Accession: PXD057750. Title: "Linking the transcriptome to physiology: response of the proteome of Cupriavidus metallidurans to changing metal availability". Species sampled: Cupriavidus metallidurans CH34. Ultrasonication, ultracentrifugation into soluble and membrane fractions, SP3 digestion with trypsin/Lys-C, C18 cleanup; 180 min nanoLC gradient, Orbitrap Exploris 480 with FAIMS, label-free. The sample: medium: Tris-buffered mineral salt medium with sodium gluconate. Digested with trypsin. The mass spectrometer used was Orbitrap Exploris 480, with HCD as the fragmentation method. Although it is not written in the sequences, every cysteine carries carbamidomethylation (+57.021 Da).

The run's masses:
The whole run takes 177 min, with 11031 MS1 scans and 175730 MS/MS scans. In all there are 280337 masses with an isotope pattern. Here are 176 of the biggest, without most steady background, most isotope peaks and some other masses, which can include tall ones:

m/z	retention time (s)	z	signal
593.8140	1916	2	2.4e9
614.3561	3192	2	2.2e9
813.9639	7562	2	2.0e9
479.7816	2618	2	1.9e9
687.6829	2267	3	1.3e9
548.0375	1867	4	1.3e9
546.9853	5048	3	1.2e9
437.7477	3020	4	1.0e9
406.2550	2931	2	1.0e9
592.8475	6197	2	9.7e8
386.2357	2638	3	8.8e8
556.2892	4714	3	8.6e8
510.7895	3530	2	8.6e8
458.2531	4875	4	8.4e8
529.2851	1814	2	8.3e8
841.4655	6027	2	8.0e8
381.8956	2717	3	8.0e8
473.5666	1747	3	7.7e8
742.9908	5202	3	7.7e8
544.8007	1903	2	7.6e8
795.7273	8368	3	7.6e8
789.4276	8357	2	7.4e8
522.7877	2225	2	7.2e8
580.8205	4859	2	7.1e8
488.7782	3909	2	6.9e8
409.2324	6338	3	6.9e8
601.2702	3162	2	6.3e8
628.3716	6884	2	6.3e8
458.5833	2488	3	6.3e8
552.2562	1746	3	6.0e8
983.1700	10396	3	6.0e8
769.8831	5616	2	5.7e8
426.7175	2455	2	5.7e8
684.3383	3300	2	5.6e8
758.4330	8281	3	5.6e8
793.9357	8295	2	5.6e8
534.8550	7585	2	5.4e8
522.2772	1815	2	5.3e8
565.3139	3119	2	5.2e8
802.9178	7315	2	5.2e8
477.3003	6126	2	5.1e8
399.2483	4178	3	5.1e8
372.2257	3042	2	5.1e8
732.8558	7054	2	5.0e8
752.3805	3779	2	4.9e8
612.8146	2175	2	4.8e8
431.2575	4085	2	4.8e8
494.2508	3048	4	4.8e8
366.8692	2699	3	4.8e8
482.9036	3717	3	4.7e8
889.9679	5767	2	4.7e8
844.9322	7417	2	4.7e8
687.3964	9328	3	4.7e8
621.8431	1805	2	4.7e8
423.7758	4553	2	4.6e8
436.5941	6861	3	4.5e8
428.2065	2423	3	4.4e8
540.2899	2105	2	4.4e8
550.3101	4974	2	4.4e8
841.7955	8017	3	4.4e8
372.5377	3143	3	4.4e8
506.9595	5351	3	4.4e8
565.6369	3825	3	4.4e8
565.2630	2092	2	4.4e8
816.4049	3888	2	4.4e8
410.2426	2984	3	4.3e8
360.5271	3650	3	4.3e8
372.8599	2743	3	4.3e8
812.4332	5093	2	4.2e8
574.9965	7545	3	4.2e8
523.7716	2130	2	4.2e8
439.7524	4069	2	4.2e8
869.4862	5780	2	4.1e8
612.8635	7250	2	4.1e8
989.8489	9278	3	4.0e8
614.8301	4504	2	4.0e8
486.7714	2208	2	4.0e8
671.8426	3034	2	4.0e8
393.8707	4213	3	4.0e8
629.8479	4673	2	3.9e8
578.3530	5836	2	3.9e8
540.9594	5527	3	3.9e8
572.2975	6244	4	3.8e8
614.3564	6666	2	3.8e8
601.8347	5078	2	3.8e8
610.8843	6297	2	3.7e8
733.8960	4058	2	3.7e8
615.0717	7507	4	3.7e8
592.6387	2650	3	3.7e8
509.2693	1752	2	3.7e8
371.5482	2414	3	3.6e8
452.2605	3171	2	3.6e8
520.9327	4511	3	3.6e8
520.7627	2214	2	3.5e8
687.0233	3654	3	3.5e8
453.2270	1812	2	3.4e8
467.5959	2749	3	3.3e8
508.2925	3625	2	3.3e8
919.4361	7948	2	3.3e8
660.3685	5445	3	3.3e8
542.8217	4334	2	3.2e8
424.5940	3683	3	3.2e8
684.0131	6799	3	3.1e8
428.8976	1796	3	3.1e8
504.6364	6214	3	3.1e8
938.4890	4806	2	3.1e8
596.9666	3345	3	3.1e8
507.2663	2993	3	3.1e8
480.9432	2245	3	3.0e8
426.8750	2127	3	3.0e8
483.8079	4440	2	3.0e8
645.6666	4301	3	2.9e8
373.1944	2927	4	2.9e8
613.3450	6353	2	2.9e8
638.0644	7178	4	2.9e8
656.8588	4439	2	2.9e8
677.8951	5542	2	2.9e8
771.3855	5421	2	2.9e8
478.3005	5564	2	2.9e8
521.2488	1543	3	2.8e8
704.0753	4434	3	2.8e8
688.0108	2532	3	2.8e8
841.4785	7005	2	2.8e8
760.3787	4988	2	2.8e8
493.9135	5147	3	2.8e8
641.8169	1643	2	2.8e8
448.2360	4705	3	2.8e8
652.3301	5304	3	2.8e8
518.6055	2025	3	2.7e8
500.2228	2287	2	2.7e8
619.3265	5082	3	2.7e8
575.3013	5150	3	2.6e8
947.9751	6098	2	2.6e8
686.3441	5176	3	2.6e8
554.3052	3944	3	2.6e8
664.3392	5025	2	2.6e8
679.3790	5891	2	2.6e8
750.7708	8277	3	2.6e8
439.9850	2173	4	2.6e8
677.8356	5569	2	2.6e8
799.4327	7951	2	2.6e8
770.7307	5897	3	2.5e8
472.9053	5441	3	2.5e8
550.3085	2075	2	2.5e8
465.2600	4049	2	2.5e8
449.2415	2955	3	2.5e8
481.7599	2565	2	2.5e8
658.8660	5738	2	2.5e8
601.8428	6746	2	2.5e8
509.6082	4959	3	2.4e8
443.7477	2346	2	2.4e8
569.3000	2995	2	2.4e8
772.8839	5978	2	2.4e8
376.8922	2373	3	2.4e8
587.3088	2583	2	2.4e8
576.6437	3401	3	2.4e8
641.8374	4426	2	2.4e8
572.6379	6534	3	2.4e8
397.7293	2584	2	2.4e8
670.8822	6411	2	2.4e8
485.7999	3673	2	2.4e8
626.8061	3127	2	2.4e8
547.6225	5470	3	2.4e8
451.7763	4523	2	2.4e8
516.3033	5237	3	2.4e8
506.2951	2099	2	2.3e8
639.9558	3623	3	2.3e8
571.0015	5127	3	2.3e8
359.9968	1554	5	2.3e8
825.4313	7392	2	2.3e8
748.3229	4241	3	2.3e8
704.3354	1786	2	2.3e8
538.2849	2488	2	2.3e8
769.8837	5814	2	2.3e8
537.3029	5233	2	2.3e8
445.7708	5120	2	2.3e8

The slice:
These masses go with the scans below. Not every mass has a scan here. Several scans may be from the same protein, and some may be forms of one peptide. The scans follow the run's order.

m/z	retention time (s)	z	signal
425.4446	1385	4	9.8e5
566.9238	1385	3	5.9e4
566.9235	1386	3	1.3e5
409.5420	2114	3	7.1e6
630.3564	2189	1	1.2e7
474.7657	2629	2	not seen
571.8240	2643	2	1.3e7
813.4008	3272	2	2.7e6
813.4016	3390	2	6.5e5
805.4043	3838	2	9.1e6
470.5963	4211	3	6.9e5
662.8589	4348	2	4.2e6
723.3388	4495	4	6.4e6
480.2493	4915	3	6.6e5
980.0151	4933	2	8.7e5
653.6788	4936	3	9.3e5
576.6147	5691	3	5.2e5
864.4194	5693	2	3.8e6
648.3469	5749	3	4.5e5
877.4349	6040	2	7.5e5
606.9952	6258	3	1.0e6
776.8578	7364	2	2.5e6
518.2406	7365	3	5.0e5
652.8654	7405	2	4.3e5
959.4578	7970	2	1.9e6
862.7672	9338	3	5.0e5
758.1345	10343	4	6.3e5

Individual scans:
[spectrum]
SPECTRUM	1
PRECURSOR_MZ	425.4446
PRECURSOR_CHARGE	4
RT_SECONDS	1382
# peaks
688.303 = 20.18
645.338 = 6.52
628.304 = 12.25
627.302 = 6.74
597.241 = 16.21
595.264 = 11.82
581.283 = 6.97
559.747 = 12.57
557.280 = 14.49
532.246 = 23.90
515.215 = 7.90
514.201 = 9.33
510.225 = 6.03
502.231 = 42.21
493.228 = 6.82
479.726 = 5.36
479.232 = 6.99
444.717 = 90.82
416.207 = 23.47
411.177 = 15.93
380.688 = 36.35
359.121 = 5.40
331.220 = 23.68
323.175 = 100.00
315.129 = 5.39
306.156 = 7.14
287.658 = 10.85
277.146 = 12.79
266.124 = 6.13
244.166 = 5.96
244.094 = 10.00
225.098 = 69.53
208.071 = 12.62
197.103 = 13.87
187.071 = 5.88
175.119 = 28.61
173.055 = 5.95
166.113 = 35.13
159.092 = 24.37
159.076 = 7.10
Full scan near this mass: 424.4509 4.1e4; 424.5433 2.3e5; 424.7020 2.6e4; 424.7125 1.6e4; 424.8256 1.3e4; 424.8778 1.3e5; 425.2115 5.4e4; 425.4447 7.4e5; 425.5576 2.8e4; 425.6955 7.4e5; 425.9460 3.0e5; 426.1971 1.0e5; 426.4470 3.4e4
Explained peaks: 159.076: internal AD-28, 159.092: imm. W, 166.113: y2(2+), 173.055: internal N[Deamidated]G, 175.119: y1, 187.071: internal AD, 197.103: internal SH-28, 225.098: internal SH, 244.094: internal N[Deamidated]GA, 287.658: y5(2+), 306.156: b3-18, 315.129: internal GADA, 323.175: y6(2+), 331.220: y2, 359.121: internal ADN[Deamidated]G, 380.688: y7(2+), 411.177: internal SHW, 416.207: y8(2+), 444.717: y9(2+), 493.228: y10-18(2+), 502.231: y10(2+), 557.280: y5-17, 559.747: y11(2+), 581.283: b5, 595.264: y12(2+), 645.338: y6, 688.303: y13(2+)
Best match: VSHWADN[Deamidated]GADAGADRR
Confidence: high
Source protein: tRNA threonylcarbamoyladenosine biosynthesis protein TsaE (Rmet_0525, Q1LR15)

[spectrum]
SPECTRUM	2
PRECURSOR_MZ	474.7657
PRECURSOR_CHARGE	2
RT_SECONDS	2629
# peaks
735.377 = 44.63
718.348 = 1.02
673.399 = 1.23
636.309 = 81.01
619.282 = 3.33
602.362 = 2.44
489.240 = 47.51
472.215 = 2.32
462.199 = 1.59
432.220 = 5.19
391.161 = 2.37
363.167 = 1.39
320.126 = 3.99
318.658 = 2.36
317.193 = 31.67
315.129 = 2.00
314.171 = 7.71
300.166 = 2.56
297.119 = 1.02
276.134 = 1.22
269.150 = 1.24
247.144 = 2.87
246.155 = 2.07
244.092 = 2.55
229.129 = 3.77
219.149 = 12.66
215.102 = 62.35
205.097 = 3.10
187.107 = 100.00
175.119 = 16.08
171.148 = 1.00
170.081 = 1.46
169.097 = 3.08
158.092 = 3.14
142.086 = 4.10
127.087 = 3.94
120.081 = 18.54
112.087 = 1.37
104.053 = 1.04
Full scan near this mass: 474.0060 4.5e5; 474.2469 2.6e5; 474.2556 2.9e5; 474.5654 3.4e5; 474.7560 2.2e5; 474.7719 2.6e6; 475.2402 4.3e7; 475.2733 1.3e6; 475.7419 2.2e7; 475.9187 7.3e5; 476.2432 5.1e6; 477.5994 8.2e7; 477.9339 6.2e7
Explained peaks: 112.087: imm. R-17, 120.081: imm. F, 158.092: y1-17, 175.119: y1, 205.097: b2, 229.129: y2-17, 246.155: y2, 276.134: b3, 300.166: y3-17, 317.193: y3, 602.362: y6, 673.399: y7
Best match: FGAALATAAR
Confidence: fairly high
Source protein: tRNA threonylcarbamoyladenosine biosynthesis protein TsaE (Rmet_0525, Q1LR15)
Probably co-isolated: DVVFGDAAR [z=2] - 215.102: b2, 314.171: b3, 432.220: y4, 489.240: y5, 636.309: y6, 735.377: y7

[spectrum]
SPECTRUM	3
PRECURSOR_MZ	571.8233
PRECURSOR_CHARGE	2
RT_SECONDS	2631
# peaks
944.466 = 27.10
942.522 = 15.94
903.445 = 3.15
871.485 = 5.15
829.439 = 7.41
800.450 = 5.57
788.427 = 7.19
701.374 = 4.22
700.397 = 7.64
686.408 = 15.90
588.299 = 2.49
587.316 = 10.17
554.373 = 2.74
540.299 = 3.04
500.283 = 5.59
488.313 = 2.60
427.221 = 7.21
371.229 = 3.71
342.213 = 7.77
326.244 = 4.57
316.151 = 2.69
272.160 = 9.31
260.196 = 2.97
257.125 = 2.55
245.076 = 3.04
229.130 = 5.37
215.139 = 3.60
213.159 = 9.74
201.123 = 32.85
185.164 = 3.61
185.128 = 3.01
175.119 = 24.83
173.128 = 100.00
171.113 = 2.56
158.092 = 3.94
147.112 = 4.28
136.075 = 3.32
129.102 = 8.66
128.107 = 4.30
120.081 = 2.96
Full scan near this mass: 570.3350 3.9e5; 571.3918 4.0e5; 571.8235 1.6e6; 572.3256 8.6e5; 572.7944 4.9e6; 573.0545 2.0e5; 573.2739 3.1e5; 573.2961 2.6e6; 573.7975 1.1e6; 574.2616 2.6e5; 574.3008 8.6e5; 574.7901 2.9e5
Explained peaks: 129.102: y1-18, 147.112: y1, 171.113: internal VA, 173.128: a2, 201.123: b2, 257.125: internal AAN, 260.196: y2, 272.160: b3, 371.229: y3-18, 427.221: internal PTVE, 540.299: internal PTVEI, 686.408: y6, 800.450: y7, 871.485: y8, 942.522: y9
Best match: TVAANPTVEIK
Confidence: high
Source protein: dUTP diphosphatase (dut, Q1LJB4)

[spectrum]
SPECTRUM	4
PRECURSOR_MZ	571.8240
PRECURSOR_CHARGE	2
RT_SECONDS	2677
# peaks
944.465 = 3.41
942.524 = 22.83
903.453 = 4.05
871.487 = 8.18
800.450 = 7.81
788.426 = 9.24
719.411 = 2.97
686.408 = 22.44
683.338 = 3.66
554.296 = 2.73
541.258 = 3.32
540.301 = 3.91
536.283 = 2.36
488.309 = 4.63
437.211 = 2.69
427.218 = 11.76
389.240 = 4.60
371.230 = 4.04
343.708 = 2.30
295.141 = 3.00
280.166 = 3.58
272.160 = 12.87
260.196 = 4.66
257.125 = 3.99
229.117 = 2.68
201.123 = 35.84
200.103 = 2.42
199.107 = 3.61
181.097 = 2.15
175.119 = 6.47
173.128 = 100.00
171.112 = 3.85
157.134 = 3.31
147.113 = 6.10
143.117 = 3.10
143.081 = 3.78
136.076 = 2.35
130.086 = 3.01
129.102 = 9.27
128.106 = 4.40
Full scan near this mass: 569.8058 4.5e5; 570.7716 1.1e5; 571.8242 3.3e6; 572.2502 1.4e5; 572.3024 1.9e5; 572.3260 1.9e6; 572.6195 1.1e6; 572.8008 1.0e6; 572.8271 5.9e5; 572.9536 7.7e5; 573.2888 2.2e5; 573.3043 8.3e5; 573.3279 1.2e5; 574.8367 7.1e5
The same precursor as scan 3. The peaks in common include that scan's b2, b3, y1, y2, y6, y7, y8 and y9.
Explained peaks: 129.102: y1-18, 130.086: y1-17, 143.081: internal AA, 143.117: internal VA-28, 147.113: y1, 171.112: internal VA, 173.128: a2, 181.097: internal PT-18, 199.107: internal PT, 201.123: b2, 229.117: internal VE, 257.125: internal AAN, 260.196: y2, 272.160: b3, 343.708: y6(2+), 371.230: y3-18, 389.240: y3, 427.218: internal PTVE, 488.309: y4, 536.283: b6-18, 540.301: internal PTVEI, 554.296: b6, 686.408: y6, 800.450: y7, 871.487: y8, 942.524: y9
Best match: TVAANPTVEIK
Confidence: high
Source protein: dUTP diphosphatase (dut, Q1LJB4)

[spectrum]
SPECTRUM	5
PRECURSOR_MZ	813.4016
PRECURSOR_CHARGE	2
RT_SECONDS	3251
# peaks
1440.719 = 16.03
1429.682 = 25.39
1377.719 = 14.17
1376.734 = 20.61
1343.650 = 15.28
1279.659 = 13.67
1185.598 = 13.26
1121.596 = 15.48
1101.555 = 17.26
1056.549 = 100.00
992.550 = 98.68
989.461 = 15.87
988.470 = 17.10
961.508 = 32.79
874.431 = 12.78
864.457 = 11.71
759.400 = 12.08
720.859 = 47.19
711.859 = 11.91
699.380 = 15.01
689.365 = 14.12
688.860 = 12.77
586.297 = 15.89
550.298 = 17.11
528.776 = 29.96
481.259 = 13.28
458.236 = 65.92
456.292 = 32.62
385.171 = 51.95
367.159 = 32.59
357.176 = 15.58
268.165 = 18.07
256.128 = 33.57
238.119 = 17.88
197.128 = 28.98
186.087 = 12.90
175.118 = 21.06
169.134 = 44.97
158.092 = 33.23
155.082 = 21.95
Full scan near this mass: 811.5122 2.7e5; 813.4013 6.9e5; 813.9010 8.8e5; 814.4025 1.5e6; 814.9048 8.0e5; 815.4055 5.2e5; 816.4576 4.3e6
Explained peaks: 158.092: a2, 175.118: y1, 186.087: b2, 238.119: internal PGT-18, 256.128: internal PGT, 385.171: internal PGTE, 458.236: y4, 528.776: y9(2+), 586.297: y5, 688.860: y13-64(2+), 689.365: y13-64(2+)+i, 699.380: y6, 711.859: y13-18(2+), 720.859: y13(2+), 992.550: y9-64, 1056.549: y9, 1121.596: y10-64, 1185.598: y10, 1279.659: y12-64, 1343.650: y12, 1440.719: y13
Best match: NAPGTEPIM[Oxidation]IQPGER
Confidence: high
Source protein: dUTP diphosphatase (dut, Q1LJB4)

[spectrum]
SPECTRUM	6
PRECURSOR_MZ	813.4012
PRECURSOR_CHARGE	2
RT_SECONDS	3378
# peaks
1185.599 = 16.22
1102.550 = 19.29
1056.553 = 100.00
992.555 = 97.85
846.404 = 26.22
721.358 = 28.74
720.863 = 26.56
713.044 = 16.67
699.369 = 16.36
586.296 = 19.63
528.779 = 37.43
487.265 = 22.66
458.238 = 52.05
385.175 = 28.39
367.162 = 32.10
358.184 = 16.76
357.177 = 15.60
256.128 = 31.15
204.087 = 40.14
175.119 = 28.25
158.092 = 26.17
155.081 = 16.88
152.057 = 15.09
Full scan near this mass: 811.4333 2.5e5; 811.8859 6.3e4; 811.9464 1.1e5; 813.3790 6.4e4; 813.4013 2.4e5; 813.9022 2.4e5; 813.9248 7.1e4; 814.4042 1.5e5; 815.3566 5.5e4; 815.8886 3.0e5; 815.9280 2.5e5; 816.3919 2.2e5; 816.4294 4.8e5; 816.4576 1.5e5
The same precursor as scan 5, but 2 min later. Shared peaks include scan 5's y1, y4, y5, y9, y9(2+), y10 and y13(2+).
Explained peaks: 155.081: internal PG, 158.092: a2, 175.119: y1, 256.128: internal PGT, 385.175: internal PGTE, 458.238: y4, 528.779: y9(2+), 586.296: y5, 720.863: y13(2+), 721.358: y13(2+)+i, 992.555: y9-64, 1056.553: y9, 1185.599: y10
Best match: NAPGTEPIM[Oxidation]IQPGER
Confidence: high
Source protein: dUTP diphosphatase (dut, Q1LJB4)

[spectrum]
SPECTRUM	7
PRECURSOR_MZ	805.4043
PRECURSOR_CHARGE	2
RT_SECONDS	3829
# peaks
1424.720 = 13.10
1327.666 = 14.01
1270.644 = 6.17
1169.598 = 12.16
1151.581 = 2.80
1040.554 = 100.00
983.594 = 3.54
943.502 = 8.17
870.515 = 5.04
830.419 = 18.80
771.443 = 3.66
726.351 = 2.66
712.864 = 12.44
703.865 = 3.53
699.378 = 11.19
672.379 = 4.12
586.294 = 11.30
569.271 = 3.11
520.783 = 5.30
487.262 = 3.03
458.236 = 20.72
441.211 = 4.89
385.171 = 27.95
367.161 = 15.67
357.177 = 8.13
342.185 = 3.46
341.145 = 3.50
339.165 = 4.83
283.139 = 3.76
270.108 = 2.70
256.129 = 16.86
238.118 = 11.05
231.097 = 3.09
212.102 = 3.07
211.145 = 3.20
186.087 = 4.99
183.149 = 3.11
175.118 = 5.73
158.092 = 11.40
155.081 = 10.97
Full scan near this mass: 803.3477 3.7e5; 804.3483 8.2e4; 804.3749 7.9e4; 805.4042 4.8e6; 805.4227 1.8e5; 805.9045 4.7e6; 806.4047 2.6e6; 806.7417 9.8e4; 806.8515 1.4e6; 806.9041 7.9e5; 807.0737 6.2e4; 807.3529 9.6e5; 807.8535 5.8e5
Compared with scan 6, this peptide measures about 15.99 Da lighter. Shared peaks include scan 6's y1, y4 and y5. Moved by the same mass, divided by the ion's charge: scan 6's y9 to 1040.554, y9(2+) to 520.783, y10 to 1169.598, y13(2+) to 712.864.
Explained peaks: 155.081: internal PG, 158.092: a2, 175.118: y1, 183.149: internal PI-28, 186.087: b2, 211.145: internal PI, 231.097: internal TE, 238.118: internal PGT-18, 256.129: internal PGT, 283.139: b3, 342.185: internal PIM, 385.171: internal PGTE, 441.211: b5, 458.236: y4, 520.783: y9(2+), 569.271: y5-17, 586.294: y5, 699.378: y6, 703.865: y13-18(2+), 712.864: y13(2+), 830.419: y7, 943.502: y8, 1040.554: y9, 1151.581: y10-18, 1169.598: y10, 1270.644: y11, 1327.666: y12, 1424.720: y13
Best match: NAPGTEPIMIQPGER
Confidence: high
Source protein: dUTP diphosphatase (dut, Q1LJB4)

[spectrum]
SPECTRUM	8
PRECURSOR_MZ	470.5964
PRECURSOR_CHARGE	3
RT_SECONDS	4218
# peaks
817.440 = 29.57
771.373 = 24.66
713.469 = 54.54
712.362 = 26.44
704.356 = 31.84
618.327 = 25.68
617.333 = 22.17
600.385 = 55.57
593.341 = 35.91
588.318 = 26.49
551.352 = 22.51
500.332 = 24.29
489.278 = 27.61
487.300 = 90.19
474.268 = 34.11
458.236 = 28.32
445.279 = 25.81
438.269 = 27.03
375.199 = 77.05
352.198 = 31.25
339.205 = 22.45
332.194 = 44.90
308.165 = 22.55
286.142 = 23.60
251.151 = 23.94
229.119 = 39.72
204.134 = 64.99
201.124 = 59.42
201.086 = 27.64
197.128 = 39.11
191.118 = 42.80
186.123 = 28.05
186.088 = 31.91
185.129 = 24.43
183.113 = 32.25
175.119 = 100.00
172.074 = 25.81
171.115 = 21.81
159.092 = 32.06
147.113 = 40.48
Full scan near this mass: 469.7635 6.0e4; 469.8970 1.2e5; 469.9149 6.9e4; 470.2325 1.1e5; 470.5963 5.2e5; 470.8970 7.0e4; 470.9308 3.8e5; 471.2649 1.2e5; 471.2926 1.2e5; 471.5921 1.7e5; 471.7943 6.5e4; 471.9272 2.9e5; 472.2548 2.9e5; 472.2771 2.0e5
Explained peaks: 147.113: y1, 186.088: internal GAG, 186.123: y2-18, 197.128: b2-18, 204.134: y2, 286.142: internal GDL, 332.194: y4, 352.198: b3, 445.279: y5, 593.341: b5, 704.356: y8, 817.440: y9
Best match: TIHLQLSGDLGAGK
Confidence: high
Source protein: tRNA threonylcarbamoyladenosine biosynthesis protein TsaE (Rmet_0525, Q1LR15)

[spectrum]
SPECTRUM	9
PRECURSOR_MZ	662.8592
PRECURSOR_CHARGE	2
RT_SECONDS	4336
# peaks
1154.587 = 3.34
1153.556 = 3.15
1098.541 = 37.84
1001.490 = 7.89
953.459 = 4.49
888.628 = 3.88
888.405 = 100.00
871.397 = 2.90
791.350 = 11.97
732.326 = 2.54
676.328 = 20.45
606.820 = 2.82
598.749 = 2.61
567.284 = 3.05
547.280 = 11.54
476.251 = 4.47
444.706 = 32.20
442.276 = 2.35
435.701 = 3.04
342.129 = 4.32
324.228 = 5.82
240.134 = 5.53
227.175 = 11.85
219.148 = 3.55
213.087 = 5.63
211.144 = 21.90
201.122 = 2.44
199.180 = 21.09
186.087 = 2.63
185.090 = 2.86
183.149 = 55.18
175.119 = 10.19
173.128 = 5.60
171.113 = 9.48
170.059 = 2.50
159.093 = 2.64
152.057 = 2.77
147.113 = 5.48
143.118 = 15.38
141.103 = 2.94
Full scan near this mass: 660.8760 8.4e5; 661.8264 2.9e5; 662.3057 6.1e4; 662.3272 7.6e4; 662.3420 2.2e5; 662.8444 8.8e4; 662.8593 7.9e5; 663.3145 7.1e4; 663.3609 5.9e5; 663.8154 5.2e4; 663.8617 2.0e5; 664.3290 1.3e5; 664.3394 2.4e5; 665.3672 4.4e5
Explained peaks: 175.119: y1, 183.149: internal LP-28, 185.090: internal PD-28, 199.180: a2, 211.144: internal LP, 213.087: internal PD, 227.175: b2, 324.228: b3, 342.129: internal PDE, 435.701: y8-18(2+), 444.706: y8(2+), 476.251: y4, 547.280: y5, 676.328: y6, 791.350: y7, 888.405: y8, 1001.490: y9, 1098.541: y10
Best match: ILPLPDEAATER
Confidence: high
Source protein: tRNA threonylcarbamoyladenosine biosynthesis protein TsaE (Rmet_0525, Q1LR15)

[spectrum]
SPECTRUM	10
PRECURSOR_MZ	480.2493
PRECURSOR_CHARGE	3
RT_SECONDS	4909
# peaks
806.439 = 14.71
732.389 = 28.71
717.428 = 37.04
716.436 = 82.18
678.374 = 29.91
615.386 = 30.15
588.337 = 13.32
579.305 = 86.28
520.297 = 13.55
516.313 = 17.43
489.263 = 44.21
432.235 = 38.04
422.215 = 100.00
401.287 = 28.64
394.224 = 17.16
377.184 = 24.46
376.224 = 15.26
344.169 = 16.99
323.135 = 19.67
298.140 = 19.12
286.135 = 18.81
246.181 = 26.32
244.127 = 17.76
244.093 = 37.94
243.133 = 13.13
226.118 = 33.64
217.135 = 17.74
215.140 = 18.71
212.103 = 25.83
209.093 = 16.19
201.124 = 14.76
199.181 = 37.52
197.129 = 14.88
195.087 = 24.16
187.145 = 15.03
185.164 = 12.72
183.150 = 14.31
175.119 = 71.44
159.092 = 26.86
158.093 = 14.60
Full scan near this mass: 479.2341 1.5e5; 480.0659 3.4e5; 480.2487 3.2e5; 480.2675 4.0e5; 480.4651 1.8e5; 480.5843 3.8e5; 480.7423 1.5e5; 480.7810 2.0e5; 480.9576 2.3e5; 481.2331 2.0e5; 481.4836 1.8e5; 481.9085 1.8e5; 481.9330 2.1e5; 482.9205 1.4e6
Explained peaks: 158.093: y1-17, 159.092: imm. W, 175.119: y1, 195.087: b2, 344.169: y2-17, 422.215: b4, 432.235: y3, 579.305: y4, 678.374: y5, 806.439: y6
Best match: HGLNPNQVFAWR
Confidence: high
Source protein: Transposase IS1087B (tnpA, Q1LK92)

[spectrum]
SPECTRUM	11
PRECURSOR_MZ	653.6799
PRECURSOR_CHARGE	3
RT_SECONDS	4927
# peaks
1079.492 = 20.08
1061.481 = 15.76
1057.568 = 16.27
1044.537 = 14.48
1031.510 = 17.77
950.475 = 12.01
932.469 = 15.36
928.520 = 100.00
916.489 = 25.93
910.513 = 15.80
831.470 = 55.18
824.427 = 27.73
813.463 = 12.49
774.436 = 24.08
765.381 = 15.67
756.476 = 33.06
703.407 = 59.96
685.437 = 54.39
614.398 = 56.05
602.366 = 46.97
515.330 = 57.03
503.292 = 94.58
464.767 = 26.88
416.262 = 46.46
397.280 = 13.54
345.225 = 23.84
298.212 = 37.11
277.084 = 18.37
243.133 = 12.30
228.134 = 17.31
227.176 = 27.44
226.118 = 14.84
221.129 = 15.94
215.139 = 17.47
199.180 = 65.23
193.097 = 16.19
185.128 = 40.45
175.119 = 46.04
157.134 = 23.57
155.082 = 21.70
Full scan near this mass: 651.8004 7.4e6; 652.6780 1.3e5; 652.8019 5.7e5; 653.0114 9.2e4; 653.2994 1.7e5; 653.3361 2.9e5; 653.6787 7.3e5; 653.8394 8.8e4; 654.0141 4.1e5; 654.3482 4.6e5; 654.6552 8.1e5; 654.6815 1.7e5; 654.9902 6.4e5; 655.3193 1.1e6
Explained peaks: 155.082: internal PG, 157.134: a2, 175.119: y1, 185.128: b2, 226.118: internal PGA, 228.134: internal VQ, 277.084: internal M[Oxidation]E, 298.212: b3, 345.225: y3, 397.280: b4, 416.262: y4, 464.767: y10(2+), 503.292: y5, 602.366: y6, 703.407: y7, 774.436: y8, 813.463: y9-18, 831.470: y9, 910.513: y10-18, 928.520: y10, 1031.510: b9, 1057.568: y11
Best match: LAIVQETM[Oxidation]EPGATVSAVAR
Confidence: high
Source protein: Transposase IS1087B (tnpA, Q1LK92)

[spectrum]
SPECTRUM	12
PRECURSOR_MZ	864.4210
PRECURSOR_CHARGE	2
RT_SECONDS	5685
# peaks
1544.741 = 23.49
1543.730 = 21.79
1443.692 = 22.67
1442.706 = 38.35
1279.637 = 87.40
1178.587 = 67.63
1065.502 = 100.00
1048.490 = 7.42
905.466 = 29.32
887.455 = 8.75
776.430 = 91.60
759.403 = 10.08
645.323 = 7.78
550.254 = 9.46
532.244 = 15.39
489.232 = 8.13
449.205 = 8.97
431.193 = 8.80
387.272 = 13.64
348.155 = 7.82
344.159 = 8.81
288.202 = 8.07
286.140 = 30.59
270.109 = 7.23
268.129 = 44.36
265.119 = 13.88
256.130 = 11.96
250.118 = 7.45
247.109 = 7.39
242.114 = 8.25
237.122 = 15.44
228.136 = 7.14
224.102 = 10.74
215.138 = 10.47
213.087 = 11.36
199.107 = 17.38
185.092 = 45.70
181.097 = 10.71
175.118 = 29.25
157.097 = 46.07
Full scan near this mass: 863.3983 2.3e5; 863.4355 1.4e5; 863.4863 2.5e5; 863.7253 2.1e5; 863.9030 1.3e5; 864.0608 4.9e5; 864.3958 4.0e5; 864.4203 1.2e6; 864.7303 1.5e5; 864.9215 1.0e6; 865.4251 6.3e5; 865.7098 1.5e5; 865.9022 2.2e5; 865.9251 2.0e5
Explained peaks: 157.097: a2, 175.118: y1, 181.097: internal PT-18, 185.092: b2, 199.107: internal PT, 215.138: internal TL, 237.122: internal TY-28, 247.109: internal TY-18, 265.119: internal TY, 268.129: b3-18, 286.140: b3, 288.202: y2, 387.272: y3, 431.193: b4-18, 449.205: b4, 489.232: internal PYEV, 532.244: b5-18, 550.254: b5, 645.323: b6-18, 759.403: y6-17, 776.430: y6, 887.455: y7-18, 905.466: y7, 1048.490: y8-17, 1065.502: y8, 1178.587: y9, 1279.637: y10, 1442.706: y11, 1543.730: y12, 1544.741: y12+i
Best match: SPTYTLCEPYEVLR
Confidence: high
Source protein: tRNA threonylcarbamoyladenosine biosynthesis protein TsaE (Rmet_0525, Q1LR15)

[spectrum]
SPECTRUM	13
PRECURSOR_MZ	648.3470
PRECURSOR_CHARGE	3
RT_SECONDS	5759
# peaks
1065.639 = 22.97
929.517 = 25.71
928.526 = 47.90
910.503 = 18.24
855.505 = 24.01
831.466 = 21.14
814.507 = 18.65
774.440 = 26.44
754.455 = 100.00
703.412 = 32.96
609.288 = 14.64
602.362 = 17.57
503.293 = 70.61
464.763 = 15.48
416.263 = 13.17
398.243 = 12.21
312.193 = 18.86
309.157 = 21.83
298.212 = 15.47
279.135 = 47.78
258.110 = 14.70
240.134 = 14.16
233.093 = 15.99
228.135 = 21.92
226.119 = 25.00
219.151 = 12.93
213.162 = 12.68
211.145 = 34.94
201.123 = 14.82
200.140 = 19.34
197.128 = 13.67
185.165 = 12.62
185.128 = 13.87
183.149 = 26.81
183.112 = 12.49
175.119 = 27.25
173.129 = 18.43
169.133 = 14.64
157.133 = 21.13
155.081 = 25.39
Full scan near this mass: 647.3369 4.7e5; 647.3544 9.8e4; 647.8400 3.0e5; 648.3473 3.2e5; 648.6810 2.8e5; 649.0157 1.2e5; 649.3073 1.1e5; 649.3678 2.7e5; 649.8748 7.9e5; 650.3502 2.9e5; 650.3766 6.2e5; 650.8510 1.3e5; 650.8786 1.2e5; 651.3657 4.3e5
Against scan 11, the neutral mass is about 16.00 Da lighter. Recurring here: that scan's y4, y5, y6, y7, y8, y9, y10 and y10(2+).
Explained peaks: 157.133: a2, 175.119: y1, 185.128: b2, 226.119: internal PGA, 298.212: b3, 416.263: y4, 464.763: y10(2+), 503.293: y5, 602.362: y6, 703.412: y7, 774.440: y8, 831.466: y9, 910.503: y10-18, 928.526: y10
Best match: LAIVQETMEPGATVSAVAR
Confidence: high
Source protein: Transposase IS1087B (tnpA, Q1LK92)

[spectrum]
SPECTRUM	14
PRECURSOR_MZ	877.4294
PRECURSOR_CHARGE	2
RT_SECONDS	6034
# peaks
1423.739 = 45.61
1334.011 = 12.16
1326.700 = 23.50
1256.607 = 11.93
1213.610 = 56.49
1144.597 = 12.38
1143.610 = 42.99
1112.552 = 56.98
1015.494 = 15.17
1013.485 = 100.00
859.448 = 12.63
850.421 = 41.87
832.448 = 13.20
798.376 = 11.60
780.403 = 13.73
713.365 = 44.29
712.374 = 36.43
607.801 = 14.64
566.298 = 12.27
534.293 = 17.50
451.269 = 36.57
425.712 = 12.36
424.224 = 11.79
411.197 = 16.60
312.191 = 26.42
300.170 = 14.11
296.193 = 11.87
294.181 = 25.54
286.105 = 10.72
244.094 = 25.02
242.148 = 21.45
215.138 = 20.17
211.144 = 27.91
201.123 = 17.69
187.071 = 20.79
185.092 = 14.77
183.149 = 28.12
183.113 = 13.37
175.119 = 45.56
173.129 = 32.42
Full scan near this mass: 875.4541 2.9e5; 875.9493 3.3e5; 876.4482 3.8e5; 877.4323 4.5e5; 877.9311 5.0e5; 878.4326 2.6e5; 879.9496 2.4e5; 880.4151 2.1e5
Explained peaks: 173.129: internal TV-28, 175.119: y1, 183.113: internal TV-18, 183.149: internal PL-28, 185.092: internal SP, 187.071: b2, 201.123: internal TV, 211.144: internal PL, 215.138: internal LT, 244.094: b3, 294.181: internal PLT-18, 312.191: internal PLT, 451.269: y3, 566.298: y4, 712.374: y11(2+), 713.365: y5, 850.421: y6, 1013.485: y7, 1112.552: y8, 1213.610: y9, 1326.700: y10, 1423.739: y11
Best match: ADGSPLTVYHFDLYR
Confidence: high
Source protein: tRNA threonylcarbamoyladenosine biosynthesis protein TsaE (Rmet_0525, Q1LR15)

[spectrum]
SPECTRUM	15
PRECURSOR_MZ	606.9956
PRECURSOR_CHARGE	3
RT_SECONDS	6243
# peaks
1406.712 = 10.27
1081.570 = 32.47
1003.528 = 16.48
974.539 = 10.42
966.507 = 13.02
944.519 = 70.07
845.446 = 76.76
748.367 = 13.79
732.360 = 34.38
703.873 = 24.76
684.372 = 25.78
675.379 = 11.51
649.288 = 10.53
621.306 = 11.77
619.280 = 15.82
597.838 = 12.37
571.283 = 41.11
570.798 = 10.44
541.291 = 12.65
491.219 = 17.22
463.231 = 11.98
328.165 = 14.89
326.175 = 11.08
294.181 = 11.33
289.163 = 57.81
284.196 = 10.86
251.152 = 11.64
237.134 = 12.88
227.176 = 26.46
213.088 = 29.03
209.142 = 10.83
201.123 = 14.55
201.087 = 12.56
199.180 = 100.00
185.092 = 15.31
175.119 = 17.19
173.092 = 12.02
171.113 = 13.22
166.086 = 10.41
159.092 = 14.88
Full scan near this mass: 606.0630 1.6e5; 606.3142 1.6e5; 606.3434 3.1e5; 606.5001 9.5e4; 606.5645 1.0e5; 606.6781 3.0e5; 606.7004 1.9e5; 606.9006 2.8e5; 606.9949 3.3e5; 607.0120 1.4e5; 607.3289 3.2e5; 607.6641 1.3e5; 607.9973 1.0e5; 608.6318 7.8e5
Explained peaks: 171.113: internal LG, 175.119: y1, 185.092: internal PD-28, 199.180: a2, 209.142: internal HV-28, 213.088: internal PD, 227.176: b2, 237.134: internal HV, 251.152: internal LH, 284.196: b3, 289.163: y2, 463.231: internal PDLH, 491.219: y4, 541.291: y9(2+), 597.838: y10(2+), 619.280: y5, 675.379: internal PDLHVL, 703.873: y12(2+), 732.360: y6, 845.446: y7, 944.519: y8, 974.539: b9, 1081.570: y9
Best match: LLGEPDLHVLLQSDNR
Confidence: high
Source protein: tRNA threonylcarbamoyladenosine biosynthesis protein TsaE (Rmet_0525, Q1LR15)

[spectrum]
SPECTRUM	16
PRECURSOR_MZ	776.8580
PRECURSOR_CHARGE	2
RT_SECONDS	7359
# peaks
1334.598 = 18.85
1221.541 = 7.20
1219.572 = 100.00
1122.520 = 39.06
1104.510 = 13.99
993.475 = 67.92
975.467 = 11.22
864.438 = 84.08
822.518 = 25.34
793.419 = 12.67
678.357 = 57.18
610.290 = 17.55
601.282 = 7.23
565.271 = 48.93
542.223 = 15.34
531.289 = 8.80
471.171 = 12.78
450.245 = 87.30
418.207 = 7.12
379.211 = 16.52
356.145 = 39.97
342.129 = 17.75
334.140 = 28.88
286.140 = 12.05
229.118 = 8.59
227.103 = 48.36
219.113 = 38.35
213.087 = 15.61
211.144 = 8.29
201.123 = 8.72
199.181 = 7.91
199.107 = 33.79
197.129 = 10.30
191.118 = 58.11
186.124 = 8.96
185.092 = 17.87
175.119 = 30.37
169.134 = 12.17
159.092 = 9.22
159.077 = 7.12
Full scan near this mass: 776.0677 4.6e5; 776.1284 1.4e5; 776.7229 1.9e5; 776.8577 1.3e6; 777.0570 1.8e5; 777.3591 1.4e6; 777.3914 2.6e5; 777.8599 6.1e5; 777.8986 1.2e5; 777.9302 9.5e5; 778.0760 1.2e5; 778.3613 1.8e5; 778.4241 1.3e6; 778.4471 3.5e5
Explained peaks: 159.092: imm. W, 175.119: y1, 185.092: internal DP-28, 191.118: a2, 199.107: internal PE-28, 201.123: internal ID-28, 213.087: internal DP, 219.113: b2, 227.103: internal PE, 229.118: internal ID, 334.140: b3, 342.129: internal DPE, 356.145: internal PEE, 379.211: y3, 450.245: y4, 471.171: internal DPEE, 542.223: b5-18, 565.271: y5, 601.282: y10-18(2+), 610.290: y10(2+), 678.357: y6, 864.438: y7, 975.467: y8-18, 993.475: y8, 1104.510: y9-18, 1122.520: y9, 1219.572: y10, 1334.598: y11
Best match: FADPEEWIDAGFR
Confidence: high
Source protein: tRNA threonylcarbamoyladenosine biosynthesis protein TsaE (Rmet_0525, Q1LR15)

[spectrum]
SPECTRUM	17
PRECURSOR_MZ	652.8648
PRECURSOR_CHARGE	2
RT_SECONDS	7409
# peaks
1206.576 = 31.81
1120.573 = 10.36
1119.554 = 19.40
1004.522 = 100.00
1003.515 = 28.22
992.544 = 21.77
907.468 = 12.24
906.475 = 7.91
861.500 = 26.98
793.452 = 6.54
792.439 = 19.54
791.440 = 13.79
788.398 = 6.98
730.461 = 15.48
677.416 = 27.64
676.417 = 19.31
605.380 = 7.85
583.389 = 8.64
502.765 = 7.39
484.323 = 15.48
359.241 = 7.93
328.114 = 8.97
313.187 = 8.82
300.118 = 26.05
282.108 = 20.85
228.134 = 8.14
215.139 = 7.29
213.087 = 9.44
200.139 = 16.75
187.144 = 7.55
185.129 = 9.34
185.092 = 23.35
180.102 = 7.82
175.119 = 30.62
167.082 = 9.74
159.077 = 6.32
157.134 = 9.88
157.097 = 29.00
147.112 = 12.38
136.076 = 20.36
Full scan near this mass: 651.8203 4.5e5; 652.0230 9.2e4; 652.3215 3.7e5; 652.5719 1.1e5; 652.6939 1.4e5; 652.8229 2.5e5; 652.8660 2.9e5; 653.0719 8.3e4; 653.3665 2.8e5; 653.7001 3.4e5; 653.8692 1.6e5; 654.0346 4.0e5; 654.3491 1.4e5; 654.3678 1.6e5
Explained peaks: 157.134: a2, 175.119: y1, 185.129: b2, 313.187: b3, 484.323: y4, 583.389: y5, 730.461: y6, 861.500: y7, 992.544: y8
Best match: IAQMMFVPVLR
Confidence: high
Source protein: dUTP diphosphatase (dut, Q1LJB4)

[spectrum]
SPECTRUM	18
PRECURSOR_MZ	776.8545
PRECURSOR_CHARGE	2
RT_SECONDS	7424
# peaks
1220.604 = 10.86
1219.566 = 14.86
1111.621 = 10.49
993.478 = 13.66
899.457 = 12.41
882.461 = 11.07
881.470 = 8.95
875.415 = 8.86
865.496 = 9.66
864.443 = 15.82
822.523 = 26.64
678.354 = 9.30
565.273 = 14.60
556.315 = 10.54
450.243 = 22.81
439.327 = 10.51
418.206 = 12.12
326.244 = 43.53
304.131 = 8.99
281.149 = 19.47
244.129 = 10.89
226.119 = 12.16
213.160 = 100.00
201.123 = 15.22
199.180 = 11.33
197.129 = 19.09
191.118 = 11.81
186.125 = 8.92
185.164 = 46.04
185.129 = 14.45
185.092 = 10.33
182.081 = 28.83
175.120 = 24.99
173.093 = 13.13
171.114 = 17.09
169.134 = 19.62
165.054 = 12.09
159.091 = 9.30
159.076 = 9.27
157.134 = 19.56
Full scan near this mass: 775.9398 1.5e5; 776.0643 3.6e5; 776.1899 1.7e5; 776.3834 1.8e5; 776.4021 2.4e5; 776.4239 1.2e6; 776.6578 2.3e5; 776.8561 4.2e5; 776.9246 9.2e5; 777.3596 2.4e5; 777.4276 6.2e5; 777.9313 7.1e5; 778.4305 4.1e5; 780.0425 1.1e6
The same precursor as scan 16. The peaks in common include scan 16's y1, y4, y5, y6, y7, y8 and y10.
Explained peaks: 159.091: imm. W, 175.120: y1, 191.118: a2, 450.243: y4, 565.273: y5, 678.354: y6, 864.443: y7, 993.478: y8, 1219.566: y10
Best match: FADPEEWIDAGFR
Confidence: high
Source protein: tRNA threonylcarbamoyladenosine biosynthesis protein TsaE (Rmet_0525, Q1LR15)

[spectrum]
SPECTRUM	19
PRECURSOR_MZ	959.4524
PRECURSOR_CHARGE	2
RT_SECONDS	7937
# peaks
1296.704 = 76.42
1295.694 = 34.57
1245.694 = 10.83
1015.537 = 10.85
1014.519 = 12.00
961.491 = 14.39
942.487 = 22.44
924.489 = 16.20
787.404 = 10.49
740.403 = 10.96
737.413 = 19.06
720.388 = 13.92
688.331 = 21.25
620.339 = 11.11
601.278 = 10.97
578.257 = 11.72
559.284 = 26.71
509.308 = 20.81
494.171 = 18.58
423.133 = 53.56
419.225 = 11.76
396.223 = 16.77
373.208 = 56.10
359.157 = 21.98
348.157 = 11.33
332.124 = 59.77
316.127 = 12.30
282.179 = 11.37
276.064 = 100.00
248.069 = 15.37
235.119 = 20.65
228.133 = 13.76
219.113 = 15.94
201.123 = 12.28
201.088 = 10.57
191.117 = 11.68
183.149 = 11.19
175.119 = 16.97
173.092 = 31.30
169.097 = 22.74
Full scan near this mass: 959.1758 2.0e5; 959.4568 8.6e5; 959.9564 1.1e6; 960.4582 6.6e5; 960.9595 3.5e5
Explained peaks: 248.069: a2, 276.064: b2, 348.157: internal FAE, 373.208: y3, 396.223: internal PALN, 423.133: b3, 494.171: b4, 509.308: internal PALNL, 559.284: y4, 688.331: y5, 787.404: y6, 1014.519: y8, 1295.694: y11
Best match: DCFAEPALNLVEWPEK
Confidence: high
Source protein: tRNA threonylcarbamoyladenosine biosynthesis protein TsaE (Rmet_0525, Q1LR15)

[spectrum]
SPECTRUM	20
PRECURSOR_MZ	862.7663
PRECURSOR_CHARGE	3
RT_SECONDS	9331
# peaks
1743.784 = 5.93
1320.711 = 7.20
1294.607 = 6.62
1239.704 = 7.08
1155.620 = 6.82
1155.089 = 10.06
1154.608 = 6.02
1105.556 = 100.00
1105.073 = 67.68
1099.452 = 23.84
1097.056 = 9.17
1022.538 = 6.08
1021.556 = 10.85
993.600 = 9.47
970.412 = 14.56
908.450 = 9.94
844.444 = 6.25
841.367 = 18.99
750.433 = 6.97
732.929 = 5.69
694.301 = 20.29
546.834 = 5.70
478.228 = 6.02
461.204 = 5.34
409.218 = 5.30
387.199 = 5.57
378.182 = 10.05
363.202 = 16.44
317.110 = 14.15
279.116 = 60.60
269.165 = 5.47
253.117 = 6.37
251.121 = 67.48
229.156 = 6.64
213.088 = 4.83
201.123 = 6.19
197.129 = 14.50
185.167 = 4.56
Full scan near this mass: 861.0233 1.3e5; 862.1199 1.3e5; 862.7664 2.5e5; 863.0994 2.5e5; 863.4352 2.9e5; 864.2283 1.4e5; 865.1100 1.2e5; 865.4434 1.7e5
Explained peaks: 197.129: internal VP, 201.123: internal TV, 251.121: a2, 279.116: b2, 363.202: y3, 378.182: b3, 461.204: y4-17, 478.228: y4, 694.301: y6, 841.367: y7, 970.412: y8, 1099.452: y9, 1105.073: y19(2+), 1154.608: y20(2+), 1743.784: y15
Best match: MFVPVLRPVFTTVEEFSEDSTR
Confidence: fairly high
Source protein: dUTP diphosphatase (dut, Q1LJB4)

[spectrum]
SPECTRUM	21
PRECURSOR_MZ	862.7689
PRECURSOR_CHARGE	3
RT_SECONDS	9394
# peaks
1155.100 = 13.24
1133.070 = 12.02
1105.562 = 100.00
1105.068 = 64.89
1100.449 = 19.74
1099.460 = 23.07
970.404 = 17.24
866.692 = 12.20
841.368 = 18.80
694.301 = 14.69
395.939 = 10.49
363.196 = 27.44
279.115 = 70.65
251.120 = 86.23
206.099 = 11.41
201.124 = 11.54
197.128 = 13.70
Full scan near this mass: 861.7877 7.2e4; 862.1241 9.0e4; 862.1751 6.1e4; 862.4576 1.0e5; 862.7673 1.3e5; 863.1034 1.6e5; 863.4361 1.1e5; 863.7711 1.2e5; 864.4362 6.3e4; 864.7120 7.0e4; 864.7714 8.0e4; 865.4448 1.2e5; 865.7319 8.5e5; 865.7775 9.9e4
The same precursor as scan 20. Recurring here: that scan's b2, y3, y6, y7, y8, y9 and y19(2+).
Explained peaks: 197.128: internal VP, 201.124: internal TV, 251.120: a2, 279.115: b2, 363.196: y3, 694.301: y6, 841.368: y7, 970.404: y8, 1099.460: y9, 1105.068: y19(2+), 1105.562: y19(2+)+i
Best match: MFVPVLRPVFTTVEEFSEDSTR
Confidence: fairly high
Source protein: dUTP diphosphatase (dut, Q1LJB4)

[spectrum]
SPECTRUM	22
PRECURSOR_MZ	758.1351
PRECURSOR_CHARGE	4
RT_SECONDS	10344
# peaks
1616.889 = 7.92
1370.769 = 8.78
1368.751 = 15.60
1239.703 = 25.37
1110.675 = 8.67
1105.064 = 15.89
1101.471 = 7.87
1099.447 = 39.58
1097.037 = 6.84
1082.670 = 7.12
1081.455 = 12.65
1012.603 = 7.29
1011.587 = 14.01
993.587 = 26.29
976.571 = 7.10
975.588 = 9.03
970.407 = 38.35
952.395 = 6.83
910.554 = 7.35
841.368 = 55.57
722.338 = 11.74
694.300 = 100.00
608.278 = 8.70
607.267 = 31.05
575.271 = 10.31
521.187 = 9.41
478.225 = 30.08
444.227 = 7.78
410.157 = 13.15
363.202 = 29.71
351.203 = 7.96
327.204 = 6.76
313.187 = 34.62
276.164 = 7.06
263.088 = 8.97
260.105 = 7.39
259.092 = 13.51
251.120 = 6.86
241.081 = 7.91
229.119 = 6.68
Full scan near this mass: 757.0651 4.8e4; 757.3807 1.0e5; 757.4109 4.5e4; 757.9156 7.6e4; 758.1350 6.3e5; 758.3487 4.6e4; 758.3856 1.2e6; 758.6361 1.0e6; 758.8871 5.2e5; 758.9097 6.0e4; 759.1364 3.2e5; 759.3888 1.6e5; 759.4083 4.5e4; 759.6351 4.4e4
Compared with scan 21, this peptide measures about 443.23 Da heavier. Shared peaks include that scan's y3, y6, y7, y8, y9 and y19(2+). Shifted by that mass: that scan's b2 to 722.338 (b6 here).
Explained peaks: 229.119: internal VE, 241.081: internal EE-18, 259.092: internal EE, 260.105: internal QM, 263.088: internal MM, 276.164: y2, 313.187: b3, 363.202: y3, 410.157: internal MMF, 444.227: b4, 478.225: y4, 575.271: b5, 607.267: y5, 694.300: y6, 722.338: b6, 841.368: y7, 952.395: y8-18, 970.407: y8, 1081.455: y9-18, 1099.447: y9, 1105.064: y19(2+)
Best match: IAQMMFVPVLRPVFTTVEEFSEDSTR
Confidence: high
Source protein: dUTP diphosphatase (dut, Q1LJB4)

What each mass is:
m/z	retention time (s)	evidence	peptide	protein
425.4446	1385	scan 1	VSHWADN[Deamidated]GADAGADRR	tRNA threonylcarbamoyladenosine biosynthesis protein TsaE (Q1LR15)
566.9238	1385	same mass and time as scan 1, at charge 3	VSHWADN[Deamidated]GADAGADRR	tRNA threonylcarbamoyladenosine biosynthesis protein TsaE (Q1LR15)
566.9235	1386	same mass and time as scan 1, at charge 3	VSHWADN[Deamidated]GADAGADRR	tRNA threonylcarbamoyladenosine biosynthesis protein TsaE (Q1LR15)
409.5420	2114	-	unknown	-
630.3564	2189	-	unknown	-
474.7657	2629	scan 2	FGAALATAAR	tRNA threonylcarbamoyladenosine biosynthesis protein TsaE (Q1LR15)
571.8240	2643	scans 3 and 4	TVAANPTVEIK	dut
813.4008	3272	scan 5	NAPGTEPIM[Oxidation]IQPGER	dut
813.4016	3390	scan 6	NAPGTEPIM[Oxidation]IQPGER	dut
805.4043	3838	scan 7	NAPGTEPIMIQPGER	dut
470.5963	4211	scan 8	TIHLQLSGDLGAGK	tRNA threonylcarbamoyladenosine biosynthesis protein TsaE (Q1LR15)
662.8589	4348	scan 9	ILPLPDEAATER	tRNA threonylcarbamoyladenosine biosynthesis protein TsaE (Q1LR15)
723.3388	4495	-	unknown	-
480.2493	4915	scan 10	HGLNPNQVFAWR	tnpA
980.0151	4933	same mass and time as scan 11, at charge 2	LAIVQETM[Oxidation]EPGATVSAVAR	tnpA
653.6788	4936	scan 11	LAIVQETM[Oxidation]EPGATVSAVAR	tnpA
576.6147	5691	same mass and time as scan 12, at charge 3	SPTYTLCEPYEVLR	tRNA threonylcarbamoyladenosine biosynthesis protein TsaE (Q1LR15)
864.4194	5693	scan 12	SPTYTLCEPYEVLR	tRNA threonylcarbamoyladenosine biosynthesis protein TsaE (Q1LR15)
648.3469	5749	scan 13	LAIVQETMEPGATVSAVAR	tnpA
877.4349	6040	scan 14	ADGSPLTVYHFDLYR	tRNA threonylcarbamoyladenosine biosynthesis protein TsaE (Q1LR15)
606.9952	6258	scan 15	LLGEPDLHVLLQSDNR	tRNA threonylcarbamoyladenosine biosynthesis protein TsaE (Q1LR15)
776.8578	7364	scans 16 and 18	FADPEEWIDAGFR	tRNA threonylcarbamoyladenosine biosynthesis protein TsaE (Q1LR15)
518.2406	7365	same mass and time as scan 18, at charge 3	FADPEEWIDAGFR	tRNA threonylcarbamoyladenosine biosynthesis protein TsaE (Q1LR15)
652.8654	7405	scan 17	IAQMMFVPVLR	dut
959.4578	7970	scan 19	DCFAEPALNLVEWPEK	tRNA threonylcarbamoyladenosine biosynthesis protein TsaE (Q1LR15)
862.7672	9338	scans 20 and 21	MFVPVLRPVFTTVEEFSEDSTR	dut
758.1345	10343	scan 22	IAQMMFVPVLRPVFTTVEEFSEDSTR	dut

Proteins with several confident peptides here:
- Scans 1, 2, 8, 9, 12, 14, 15, 16, 18 and 19: 9 peptides of tRNA threonylcarbamoyladenosine biosynthesis protein TsaE (Rmet_0525, Q1LR15). These scans cover residues 8-29, 35-48, 67-124 and 128-159 of its 177 residues.
- Scans 3, 4, 5, 6, 7, 17, 20, 21 and 22: 5 peptides of dUTP diphosphatase (dut, Q1LJB4). These scans cover residues 2-12 and 109-149 of its 164 residues.
- Scans 10, 11 and 13: 2 peptides of Transposase IS1087B (tnpA, Q1LK92). These scans cover residues 31-49 and 51-62 of its 133 residues.